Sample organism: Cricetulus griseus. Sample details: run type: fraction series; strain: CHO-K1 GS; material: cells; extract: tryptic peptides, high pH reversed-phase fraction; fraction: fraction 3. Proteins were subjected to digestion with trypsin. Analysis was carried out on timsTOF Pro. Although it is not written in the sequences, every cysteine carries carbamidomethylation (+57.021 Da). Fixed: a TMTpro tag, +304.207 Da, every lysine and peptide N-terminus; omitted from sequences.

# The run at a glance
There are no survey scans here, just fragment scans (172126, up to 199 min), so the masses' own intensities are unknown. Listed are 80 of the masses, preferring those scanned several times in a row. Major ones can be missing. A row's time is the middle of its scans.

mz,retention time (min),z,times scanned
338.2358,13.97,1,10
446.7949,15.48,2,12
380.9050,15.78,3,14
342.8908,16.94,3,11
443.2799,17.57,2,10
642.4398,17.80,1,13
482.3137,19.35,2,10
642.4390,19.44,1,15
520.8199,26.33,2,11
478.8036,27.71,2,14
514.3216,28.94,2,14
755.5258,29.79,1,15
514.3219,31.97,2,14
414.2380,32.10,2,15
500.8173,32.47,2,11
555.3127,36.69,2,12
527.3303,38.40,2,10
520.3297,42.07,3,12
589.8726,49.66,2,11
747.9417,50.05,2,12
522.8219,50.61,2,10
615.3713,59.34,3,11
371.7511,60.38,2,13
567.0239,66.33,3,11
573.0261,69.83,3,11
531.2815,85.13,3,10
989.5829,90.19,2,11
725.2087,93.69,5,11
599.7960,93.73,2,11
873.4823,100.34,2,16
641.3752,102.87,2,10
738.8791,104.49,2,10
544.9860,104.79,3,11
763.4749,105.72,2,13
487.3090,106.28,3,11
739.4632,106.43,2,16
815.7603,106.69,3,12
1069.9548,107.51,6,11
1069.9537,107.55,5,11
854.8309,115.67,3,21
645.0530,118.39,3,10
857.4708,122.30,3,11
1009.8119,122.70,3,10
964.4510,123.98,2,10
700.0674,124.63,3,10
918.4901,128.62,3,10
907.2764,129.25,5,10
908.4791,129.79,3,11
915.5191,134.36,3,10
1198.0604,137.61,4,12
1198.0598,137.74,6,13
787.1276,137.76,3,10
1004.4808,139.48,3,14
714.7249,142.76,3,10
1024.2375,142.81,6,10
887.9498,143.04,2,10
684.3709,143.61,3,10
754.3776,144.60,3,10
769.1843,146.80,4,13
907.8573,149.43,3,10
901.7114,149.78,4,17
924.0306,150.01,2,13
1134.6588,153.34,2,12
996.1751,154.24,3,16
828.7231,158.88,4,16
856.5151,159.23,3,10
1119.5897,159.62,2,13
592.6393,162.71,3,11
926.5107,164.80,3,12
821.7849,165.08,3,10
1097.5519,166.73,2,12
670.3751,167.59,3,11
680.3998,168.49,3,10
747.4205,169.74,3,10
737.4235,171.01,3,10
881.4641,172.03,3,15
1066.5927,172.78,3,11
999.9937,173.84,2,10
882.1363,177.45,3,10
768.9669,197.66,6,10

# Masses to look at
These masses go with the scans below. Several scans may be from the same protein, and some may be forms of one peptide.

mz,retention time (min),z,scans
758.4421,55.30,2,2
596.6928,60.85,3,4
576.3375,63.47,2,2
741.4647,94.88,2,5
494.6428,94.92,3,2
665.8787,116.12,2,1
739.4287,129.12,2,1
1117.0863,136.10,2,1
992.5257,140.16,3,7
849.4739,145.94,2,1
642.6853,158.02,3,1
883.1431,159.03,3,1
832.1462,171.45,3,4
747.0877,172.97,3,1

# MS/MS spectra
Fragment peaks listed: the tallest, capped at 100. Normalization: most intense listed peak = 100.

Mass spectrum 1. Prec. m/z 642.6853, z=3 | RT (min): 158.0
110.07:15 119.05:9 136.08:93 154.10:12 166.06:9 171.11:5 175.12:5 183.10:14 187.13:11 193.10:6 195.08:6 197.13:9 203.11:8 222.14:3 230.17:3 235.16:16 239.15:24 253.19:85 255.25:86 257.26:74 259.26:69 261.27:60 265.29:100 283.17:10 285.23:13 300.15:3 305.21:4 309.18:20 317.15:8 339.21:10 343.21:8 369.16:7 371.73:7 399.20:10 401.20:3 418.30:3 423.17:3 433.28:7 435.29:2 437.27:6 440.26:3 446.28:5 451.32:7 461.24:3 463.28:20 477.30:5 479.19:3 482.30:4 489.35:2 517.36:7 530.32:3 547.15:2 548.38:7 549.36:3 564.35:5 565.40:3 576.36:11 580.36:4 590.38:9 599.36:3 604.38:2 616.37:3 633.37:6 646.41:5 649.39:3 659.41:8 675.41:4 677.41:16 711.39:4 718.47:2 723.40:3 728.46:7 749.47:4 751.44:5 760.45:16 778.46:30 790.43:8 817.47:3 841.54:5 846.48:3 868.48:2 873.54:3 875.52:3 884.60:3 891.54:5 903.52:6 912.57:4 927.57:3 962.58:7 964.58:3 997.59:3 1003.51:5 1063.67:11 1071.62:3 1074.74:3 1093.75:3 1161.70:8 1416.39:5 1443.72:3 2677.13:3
Candidates, best first: {"TGLTTLAQAVQAGYEV": 0.80, "anything else": 0.20}
Peaks accounted for: 463.28 = b2+, 576.36 = b3+, 677.41 = b4+, 778.46 = b5+, 891.54 = b6+, 962.58 = b7+, 659.41 = b4-H2O+, 760.45 = b5-H2O+, 873.54 = b6-H2O+, 435.29 = a2+, 548.38 = a3+, 136.08 = imm. Y, 305.21 = tag ion

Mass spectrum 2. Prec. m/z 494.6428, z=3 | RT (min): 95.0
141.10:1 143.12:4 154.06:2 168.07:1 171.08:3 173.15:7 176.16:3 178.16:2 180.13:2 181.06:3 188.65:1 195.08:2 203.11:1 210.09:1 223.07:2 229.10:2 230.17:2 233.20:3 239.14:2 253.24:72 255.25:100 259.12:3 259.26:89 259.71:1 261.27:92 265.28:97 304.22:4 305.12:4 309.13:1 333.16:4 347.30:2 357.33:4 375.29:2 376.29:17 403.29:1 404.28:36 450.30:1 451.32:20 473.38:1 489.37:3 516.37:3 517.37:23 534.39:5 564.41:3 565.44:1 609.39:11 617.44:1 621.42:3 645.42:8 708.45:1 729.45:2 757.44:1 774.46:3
Candidates, best first: {"VLQESGLK": 0.99}
Peaks accounted for: 451.32 = y1+, 621.42 = y3+, 708.45 = y4+, 404.28 = b1+, 517.37 = b2+, 645.42 = b3+, 774.46 = b4+, 757.44 = b4-NH3+, 376.29 = a1+, 489.37 = a2+

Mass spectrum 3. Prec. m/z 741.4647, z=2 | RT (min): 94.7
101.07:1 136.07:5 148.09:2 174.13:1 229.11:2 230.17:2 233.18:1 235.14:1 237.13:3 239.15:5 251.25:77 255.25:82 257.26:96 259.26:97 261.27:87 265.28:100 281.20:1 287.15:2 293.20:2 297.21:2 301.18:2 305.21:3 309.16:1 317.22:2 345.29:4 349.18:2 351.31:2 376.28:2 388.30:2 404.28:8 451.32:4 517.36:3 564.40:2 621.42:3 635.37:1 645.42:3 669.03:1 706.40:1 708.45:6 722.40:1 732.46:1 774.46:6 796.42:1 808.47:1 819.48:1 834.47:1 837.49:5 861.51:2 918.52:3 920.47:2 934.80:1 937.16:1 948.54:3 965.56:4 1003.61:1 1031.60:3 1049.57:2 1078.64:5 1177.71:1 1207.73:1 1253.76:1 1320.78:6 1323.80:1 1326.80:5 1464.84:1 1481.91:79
Same neutral mass as scan 2, in a different charge state and at about the same time. Shared peaks include that scan's b1+, b2+, b3+, b4+, y1+, y3+ and y4+.
Candidates, best first: {"VLQESGLK": 0.90}
Peaks accounted for: 451.32 = y1+, 564.40 = y2+, 621.42 = y3+, 708.45 = y4+, 837.49 = y5+, 965.56 = y6+, 1078.64 = y7+, 404.28 = b1+, 517.36 = b2+, 645.42 = b3+, 774.46 = b4+, 861.51 = b5+, 918.52 = b6+, 1031.60 = b7+, 819.48 = y5-H2O+, 948.54 = y6-NH3+, 376.28 = a1+, 1003.61 = a7+, 732.46 = prec-H2O++, 1481.91 = prec+, 101.07 = imm. Q, 305.21 = tag ion

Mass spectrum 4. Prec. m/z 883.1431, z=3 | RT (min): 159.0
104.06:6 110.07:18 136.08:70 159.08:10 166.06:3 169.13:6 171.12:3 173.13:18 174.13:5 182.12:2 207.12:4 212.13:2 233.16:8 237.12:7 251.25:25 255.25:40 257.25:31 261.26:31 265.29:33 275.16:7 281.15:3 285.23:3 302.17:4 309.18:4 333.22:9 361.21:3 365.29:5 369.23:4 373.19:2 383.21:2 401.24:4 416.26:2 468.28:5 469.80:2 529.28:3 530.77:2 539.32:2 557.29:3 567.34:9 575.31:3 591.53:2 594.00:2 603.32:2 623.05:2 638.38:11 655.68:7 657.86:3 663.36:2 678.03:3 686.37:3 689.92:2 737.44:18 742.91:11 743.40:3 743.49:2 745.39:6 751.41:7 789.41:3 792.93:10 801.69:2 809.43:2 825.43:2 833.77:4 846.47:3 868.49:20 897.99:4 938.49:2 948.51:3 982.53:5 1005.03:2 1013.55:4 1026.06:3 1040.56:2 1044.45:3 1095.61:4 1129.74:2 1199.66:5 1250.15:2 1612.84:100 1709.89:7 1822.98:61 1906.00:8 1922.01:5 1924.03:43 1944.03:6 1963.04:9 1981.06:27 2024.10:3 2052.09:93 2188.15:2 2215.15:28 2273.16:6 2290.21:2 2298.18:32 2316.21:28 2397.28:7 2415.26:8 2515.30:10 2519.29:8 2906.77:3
Candidates, best first: {"YVAVMPPHIGDQPLTGAYTVTL": 0.99}
Peaks accounted for: 825.43 = y8+, 468.28 = b1+, 567.34 = b2+, 638.38 = b3+, 737.44 = b4+, 868.49 = b5+, 1199.66 = b8+, 1612.84 = b12+, 1709.89 = b13+, 1822.98 = b14+, 1924.03 = b15+, 1981.06 = b16+, 2052.09 = b17+, 2215.15 = b18+, 2316.21 = b19+, 2415.26 = b20+, 1906.00 = b15-H2O+, 1963.04 = b16-H2O+, 982.53 = b16-NH3++, 2298.18 = b19-H2O+, 2397.28 = b20-H2O+, 1250.15 = b21-NH3++, 2024.10 = a17+, 603.32 = internal PLTGAY, 104.06 = imm. M, 136.08 = imm. Y

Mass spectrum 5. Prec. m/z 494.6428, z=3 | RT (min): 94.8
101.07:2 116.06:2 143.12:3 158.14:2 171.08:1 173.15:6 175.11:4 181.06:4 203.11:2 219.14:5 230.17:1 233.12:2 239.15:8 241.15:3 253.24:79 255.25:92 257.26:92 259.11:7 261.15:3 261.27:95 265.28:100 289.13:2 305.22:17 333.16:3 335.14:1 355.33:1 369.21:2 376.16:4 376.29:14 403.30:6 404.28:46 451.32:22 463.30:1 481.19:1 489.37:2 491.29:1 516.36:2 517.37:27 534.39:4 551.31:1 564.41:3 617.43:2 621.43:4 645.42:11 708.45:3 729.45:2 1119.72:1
Same precursor as scan 2 and at about the same time. Shared peaks include scan 2's b1+, b2+, b3+, y1+, y3+ and y4+.
Candidates, best first: {"VLQESGLK": 0.99}
Peaks accounted for: 451.32 = y1+, 564.41 = y2+, 621.43 = y3+, 708.45 = y4+, 404.28 = b1+, 517.37 = b2+, 645.42 = b3+, 376.29 = a1+, 489.37 = a2+, 617.43 = a3+, 305.22 = tag ion

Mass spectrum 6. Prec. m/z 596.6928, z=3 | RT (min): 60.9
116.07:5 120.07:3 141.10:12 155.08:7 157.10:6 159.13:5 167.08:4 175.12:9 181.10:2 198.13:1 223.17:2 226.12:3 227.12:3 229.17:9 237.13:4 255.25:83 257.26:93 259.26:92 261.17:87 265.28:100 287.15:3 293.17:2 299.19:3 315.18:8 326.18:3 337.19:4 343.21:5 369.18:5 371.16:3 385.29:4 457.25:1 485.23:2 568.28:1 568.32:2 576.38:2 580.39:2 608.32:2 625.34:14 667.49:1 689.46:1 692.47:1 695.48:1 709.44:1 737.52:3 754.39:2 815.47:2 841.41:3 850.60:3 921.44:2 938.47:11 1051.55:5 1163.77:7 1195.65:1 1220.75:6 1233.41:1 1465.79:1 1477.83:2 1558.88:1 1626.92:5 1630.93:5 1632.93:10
Candidates, best first: {"KLPSEGPQPAR": 0.90}
Peaks accounted for: 175.12 = y1+, 343.21 = y3+, 568.32 = y5+, 625.34 = y6+, 754.39 = y7+, 841.41 = y8+, 938.47 = y9+, 1051.55 = y10+, 737.52 = b1+, 850.60 = b2+, 1220.75 = b6+, 326.18 = y3-NH3+, 608.32 = y6-NH3+, 369.18 = y7-NH3++, 921.44 = y9-NH3+

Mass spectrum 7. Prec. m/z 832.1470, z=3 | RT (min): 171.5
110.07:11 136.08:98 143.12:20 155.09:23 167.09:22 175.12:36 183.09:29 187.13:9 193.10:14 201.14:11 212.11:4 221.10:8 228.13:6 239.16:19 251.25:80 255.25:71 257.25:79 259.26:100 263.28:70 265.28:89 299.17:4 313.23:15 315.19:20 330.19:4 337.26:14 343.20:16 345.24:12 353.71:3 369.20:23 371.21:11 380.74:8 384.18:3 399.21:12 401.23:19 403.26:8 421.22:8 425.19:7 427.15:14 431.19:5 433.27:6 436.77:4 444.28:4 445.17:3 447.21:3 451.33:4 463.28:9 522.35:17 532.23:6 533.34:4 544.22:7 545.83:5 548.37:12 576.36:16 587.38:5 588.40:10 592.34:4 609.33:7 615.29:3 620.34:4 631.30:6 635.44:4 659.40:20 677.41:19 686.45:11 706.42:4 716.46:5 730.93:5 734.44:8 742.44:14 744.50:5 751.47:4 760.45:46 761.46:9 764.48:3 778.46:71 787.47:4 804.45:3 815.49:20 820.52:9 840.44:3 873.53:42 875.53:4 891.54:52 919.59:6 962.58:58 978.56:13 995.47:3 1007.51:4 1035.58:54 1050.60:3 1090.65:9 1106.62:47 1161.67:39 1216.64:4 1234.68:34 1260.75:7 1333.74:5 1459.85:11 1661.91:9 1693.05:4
Candidates, best first: {"TGLTTLAQAVQAGYEVTVLVR": 0.99}
Peaks accounted for: 175.12 = y1+, 587.38 = y5+, 686.45 = y6+, 815.49 = y7+, 978.56 = y8+, 1035.58 = y9+, 1106.62 = y10+, 1234.68 = y11+, 1333.74 = y12+, 463.28 = b2+, 576.36 = b3+, 677.41 = b4+, 778.46 = b5+, 891.54 = b6+, 962.58 = b7+, 1090.65 = b8+, 1161.67 = b9+, 1260.75 = b10+, 1459.85 = b12+, 609.33 = y11-NH3++, 659.40 = b4-H2O+, 760.45 = b5-H2O+, 873.53 = b6-H2O+, 1661.91 = b14-H2O+, 548.37 = a3+, 299.17 = internal QAV, 136.08 = imm. Y

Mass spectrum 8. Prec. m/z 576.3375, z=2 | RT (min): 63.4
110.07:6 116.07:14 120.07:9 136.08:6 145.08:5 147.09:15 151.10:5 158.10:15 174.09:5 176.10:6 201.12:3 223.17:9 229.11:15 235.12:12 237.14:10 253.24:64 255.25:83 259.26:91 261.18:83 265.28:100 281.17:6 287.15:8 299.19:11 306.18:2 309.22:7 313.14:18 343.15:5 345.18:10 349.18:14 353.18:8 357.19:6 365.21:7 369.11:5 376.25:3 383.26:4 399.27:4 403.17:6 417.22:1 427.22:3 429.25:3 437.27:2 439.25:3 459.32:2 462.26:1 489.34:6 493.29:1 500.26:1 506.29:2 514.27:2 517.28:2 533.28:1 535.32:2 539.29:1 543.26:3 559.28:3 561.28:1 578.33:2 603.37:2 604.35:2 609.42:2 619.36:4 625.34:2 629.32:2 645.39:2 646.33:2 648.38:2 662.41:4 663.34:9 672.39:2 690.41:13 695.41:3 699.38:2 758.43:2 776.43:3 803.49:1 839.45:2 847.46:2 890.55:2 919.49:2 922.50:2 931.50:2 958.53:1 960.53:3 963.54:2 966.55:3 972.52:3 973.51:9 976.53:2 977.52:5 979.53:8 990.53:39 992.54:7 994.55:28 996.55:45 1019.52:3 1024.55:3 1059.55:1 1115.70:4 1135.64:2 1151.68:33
Candidates, best first: {"ALSNLSSR": 0.90}
Peaks accounted for: 349.18 = y3+, 462.26 = y4+, 663.34 = y6+, 776.43 = y7+, 376.25 = b1+, 489.34 = b2+, 690.41 = b4+, 803.49 = b5+, 158.10 = y1-NH3+, 559.28 = y5-NH3+, 758.43 = y7-H2O+, 960.53 = b7-NH3+

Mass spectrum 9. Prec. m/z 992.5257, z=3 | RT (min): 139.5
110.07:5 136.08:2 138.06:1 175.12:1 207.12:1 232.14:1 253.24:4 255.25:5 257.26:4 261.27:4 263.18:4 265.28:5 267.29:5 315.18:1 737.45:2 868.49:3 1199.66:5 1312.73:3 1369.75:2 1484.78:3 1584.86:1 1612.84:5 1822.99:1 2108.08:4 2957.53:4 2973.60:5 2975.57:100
Relative to scan 4, the neutral mass is about 328.15 Da heavier. The peaks in common include scan 4's b4+, b5+, b8+, b12+ and b14+.
Candidates, best first: {"YVAVMPPHIGDQPLTGAYTVTLDGR": 0.90}
Peaks accounted for: 175.12 = y1+, 232.14 = y2+, 2108.08 = y20+, 737.45 = b4+, 868.49 = b5+, 1199.66 = b8+, 1312.73 = b9+, 1369.75 = b10+, 1484.78 = b11+, 1612.84 = b12+, 1822.99 = b14+, 2975.57 = prec+, 110.07 = imm. H

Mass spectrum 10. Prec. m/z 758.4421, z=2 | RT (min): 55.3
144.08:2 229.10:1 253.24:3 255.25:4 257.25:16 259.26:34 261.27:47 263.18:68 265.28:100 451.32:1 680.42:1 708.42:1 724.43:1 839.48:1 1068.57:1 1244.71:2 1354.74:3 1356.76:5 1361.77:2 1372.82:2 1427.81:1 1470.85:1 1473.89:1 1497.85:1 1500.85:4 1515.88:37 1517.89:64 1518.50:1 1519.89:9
Candidates, best first: not identified

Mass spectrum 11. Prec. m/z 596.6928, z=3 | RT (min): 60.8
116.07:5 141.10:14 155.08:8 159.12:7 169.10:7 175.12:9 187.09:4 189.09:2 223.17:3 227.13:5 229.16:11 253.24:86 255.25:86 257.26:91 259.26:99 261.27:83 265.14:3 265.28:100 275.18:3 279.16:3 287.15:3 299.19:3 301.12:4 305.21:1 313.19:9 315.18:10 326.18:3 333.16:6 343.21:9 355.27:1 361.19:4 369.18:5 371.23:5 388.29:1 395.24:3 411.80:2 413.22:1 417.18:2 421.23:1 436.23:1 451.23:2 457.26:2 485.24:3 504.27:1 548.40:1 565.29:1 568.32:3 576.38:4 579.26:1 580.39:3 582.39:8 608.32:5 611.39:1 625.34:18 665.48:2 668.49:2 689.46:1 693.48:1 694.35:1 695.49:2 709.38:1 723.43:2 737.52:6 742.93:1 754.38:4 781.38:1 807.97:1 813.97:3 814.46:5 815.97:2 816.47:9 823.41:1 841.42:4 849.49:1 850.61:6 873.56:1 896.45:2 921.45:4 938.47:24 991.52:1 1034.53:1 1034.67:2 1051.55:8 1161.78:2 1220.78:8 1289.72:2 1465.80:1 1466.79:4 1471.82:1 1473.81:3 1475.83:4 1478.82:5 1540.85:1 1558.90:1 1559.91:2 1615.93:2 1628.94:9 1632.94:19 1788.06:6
Same precursor as scan 6 and at about the same time. Shared peaks include scan 6's y1+, y3+, y5+, y6+, y7+, y8+, y9+ and y10+.
Candidates, best first: {"KLPSEGPQPAR": 0.90}
Peaks accounted for: 175.12 = y1+, 343.21 = y3+, 568.32 = y5+, 625.34 = y6+, 754.38 = y7+, 841.42 = y8+, 938.47 = y9+, 1051.55 = y10+, 737.52 = b1+, 850.61 = b2+, 1034.67 = b4+, 723.43 = b8++, 326.18 = y3-NH3+, 608.32 = y6-NH3+, 369.18 = y7-NH3++, 823.41 = y8-H2O+, 921.45 = y9-NH3+, 1034.53 = y10-NH3+, 1788.06 = prec+

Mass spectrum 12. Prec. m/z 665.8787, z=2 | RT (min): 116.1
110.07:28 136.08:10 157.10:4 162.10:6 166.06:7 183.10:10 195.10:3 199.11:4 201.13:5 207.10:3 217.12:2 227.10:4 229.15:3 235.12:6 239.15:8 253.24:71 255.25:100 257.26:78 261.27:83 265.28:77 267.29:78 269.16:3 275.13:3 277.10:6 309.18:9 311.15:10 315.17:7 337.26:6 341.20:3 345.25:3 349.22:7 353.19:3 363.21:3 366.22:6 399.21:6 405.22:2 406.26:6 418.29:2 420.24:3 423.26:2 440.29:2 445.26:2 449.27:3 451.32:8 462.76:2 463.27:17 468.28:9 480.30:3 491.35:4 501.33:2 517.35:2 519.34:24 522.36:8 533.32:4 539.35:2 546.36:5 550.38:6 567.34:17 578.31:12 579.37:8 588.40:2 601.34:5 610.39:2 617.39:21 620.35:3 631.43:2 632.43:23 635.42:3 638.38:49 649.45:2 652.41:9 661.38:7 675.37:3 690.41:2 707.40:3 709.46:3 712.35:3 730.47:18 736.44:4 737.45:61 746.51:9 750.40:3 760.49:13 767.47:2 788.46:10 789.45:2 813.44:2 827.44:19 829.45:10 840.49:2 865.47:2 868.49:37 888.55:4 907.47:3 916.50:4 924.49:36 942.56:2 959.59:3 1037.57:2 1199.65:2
Relative to scan 4, this peptide measures about 1316.66 Da lighter. Shared peaks include scan 4's b1+, b2+, b3+, b4+, b5+ and b8+.
Candidates, best first: {"YVAVMPPHI": 0.99}
Peaks accounted for: 269.16 = y2+, 463.27 = y4+, 468.28 = b1+, 567.34 = b2+, 638.38 = b3+, 737.45 = b4+, 868.49 = b5+, 1199.65 = b8+, 440.29 = a1+, 539.35 = a2+, 610.39 = a3+, 709.46 = a4+, 840.49 = a5+, 110.07 = imm. H, 136.08 = imm. Y

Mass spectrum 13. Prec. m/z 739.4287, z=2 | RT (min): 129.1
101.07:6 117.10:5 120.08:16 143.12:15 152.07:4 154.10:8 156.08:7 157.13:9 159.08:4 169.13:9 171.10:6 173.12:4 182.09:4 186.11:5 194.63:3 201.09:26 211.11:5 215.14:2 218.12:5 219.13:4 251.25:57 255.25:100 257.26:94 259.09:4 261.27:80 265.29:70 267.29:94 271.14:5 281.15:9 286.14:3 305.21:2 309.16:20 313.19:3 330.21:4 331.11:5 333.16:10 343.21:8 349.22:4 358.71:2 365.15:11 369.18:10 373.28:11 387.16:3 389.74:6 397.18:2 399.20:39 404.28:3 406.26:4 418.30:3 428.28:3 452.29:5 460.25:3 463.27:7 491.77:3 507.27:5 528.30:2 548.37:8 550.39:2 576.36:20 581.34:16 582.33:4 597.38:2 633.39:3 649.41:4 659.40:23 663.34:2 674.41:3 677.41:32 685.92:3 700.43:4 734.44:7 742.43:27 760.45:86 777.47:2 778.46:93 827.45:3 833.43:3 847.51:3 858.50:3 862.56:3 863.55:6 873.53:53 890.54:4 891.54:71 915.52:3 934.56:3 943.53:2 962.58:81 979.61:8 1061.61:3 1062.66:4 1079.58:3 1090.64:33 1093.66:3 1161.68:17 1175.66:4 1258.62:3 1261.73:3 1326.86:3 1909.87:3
Relative to scan 7, the neutral mass is about 1016.58 Da lighter. Shared peaks include scan 7's b3+, b4+, b5+, b6+, b7+, b8+ and b9+.
Candidates, best first: {"TGLTTLAQAVQA": 0.99}
Peaks accounted for: 218.12 = y2+, 406.26 = b1+, 576.36 = b3+, 677.41 = b4+, 778.46 = b5+, 891.54 = b6+, 962.58 = b7+, 1090.64 = b8+, 1161.68 = b9+, 659.40 = b4-H2O+, 760.45 = b5-H2O+, 873.53 = b6-H2O+, 548.37 = a3+, 649.41 = a4+, 863.55 = a6+, 101.07 = imm. Q, 305.21 = tag ion

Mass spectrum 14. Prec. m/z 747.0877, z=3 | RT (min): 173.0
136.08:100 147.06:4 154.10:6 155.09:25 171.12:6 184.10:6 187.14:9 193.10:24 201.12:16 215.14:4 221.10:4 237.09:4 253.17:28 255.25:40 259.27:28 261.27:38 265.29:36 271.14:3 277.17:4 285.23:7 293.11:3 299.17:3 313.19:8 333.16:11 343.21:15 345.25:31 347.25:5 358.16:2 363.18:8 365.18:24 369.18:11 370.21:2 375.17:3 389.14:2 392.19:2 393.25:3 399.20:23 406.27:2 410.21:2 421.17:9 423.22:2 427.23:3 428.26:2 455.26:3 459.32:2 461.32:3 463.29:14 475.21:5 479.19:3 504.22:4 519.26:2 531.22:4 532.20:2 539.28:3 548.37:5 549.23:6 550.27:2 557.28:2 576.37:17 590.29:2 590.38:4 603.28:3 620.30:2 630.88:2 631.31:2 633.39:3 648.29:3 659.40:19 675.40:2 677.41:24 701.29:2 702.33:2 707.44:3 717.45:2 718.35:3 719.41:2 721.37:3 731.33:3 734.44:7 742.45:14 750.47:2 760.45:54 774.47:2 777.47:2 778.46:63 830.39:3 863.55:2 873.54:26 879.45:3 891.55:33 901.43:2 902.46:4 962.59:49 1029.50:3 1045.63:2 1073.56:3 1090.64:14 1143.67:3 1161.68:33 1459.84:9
Compared with scan 7, the neutral mass is about 255.18 Da lighter. Shared peaks include that scan's b3+, b4+, b5+, b6+, b7+, b8+, b9+ and b12+.
Candidates, best first: {"TGLTTLAQAVQAGYEVTVL": 0.99}
Peaks accounted for: 406.27 = b1+, 463.29 = b2+, 576.37 = b3+, 677.41 = b4+, 778.46 = b5+, 891.55 = b6+, 962.59 = b7+, 1090.64 = b8+, 1161.68 = b9+, 1459.84 = b12+, 659.40 = b4-H2O+, 760.45 = b5-H2O+, 873.54 = b6-H2O+, 1143.67 = b9-H2O+, 548.37 = a3+, 750.47 = a5+, 863.55 = a6+, 187.14 = internal LT-CO, 215.14 = internal LT, 271.14 = internal AQA, 293.11 = internal YE, 299.17 = internal QAV, 313.19 = internal LAQ, 370.21 = internal AQAV, 421.17 = internal AGYE, 136.08 = imm. Y

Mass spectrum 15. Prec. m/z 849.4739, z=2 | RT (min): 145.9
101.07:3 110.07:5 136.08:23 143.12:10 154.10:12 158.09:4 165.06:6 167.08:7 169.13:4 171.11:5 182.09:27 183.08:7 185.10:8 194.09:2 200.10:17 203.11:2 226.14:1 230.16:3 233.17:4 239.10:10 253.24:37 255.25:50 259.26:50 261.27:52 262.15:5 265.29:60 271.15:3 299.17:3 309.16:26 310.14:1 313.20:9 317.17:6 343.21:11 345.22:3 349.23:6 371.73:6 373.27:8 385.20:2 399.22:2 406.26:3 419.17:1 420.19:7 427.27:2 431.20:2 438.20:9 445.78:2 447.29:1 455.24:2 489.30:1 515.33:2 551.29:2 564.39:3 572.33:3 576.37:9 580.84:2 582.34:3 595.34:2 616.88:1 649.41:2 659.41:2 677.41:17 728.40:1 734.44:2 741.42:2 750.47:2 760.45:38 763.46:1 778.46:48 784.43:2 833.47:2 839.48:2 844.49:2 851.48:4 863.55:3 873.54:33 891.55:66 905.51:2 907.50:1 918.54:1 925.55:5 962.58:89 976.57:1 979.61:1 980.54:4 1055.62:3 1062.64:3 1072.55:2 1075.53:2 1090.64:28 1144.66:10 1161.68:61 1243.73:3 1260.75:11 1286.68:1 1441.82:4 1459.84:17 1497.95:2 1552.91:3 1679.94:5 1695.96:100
Against scan 13, the neutral mass is about 220.09 Da heavier. Recurring here: scan 13's b1+, b3+, b4+, b5+, b6+, b7+, b8+ and b9+. Shifted by that mass: scan 13's y2+ to 438.20 (y4+ here).
Candidates, best first: {"TGLTTLAQAVQAGY": 0.99}
Peaks accounted for: 239.10 = y2+, 310.14 = y3+, 438.20 = y4+, 406.26 = b1+, 576.37 = b3+, 677.41 = b4+, 778.46 = b5+, 891.55 = b6+, 962.58 = b7+, 1090.64 = b8+, 1161.68 = b9+, 1260.75 = b10+, 1459.84 = b12+, 420.19 = y4-H2O+, 659.41 = b4-H2O+, 760.45 = b5-H2O+, 873.54 = b6-H2O+, 1144.66 = b9-NH3+, 1243.73 = b10-NH3+, 1441.82 = b12-H2O+, 750.47 = a5+, 1062.64 = a8+, 143.12 = internal GL-CO, 171.11 = internal GL, 200.10 = internal AQ, 101.07 = imm. Q, 136.08 = imm. Y

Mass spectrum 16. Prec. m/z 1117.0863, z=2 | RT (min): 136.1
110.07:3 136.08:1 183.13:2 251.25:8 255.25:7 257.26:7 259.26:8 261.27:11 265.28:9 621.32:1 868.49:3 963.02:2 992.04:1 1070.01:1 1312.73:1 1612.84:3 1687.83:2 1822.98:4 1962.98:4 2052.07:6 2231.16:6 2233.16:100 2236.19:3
Compared with scan 4, this peptide measures about 414.25 Da lighter. The peaks in common include that scan's b5+, b12+, b14+ and b17+.
Candidates, best first: {"YVAVMPPHIGDQPLTGAY": 0.90}
Peaks accounted for: 621.32 = y6+, 868.49 = b5+, 1312.73 = b9+, 1612.84 = b12+, 1822.98 = b14+, 2052.07 = b17+, 2233.16 = prec+, 110.07 = imm. H, 136.08 = imm. Y

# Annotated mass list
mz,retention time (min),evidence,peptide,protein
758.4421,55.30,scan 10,unlabelled,-
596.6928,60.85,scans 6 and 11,KLPSEGPQPAR,Blvrb
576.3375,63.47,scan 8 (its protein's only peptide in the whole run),ALSNLSSR,Cds2 (rests on one peptide)
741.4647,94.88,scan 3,VLQESGLK,Blvrb
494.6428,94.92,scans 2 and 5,VLQESGLK,Blvrb
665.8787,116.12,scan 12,YVAVMPPHI,Blvrb
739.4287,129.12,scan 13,TGLTTLAQAVQA,Blvrb
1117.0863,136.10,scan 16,YVAVMPPHIGDQPLTGAY,Blvrb
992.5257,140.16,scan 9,YVAVMPPHIGDQPLTGAYTVTLDGR,Blvrb
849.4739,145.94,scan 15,TGLTTLAQAVQAGY,Blvrb
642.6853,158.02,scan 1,TGLTTLAQAVQAGYEV (uncertain),"Blvrb, if the peptide is right"
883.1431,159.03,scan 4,YVAVMPPHIGDQPLTGAYTVTL,Blvrb
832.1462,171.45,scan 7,TGLTTLAQAVQAGYEVTVLVR,Blvrb
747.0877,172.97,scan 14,TGLTTLAQAVQAGYEVTVL,Blvrb

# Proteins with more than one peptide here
- Scans 2, 3, 4, 5, 6, 7, 9, 11, 12, 13, 14, 15 and 16: 10 peptides of Flavin reductase (NADPH) (Blvrb, A0A9J7JXS9). These scans cover residues 15-35, 39-49 and 138-170 of its 206 residues. Scan 1 may belong here too.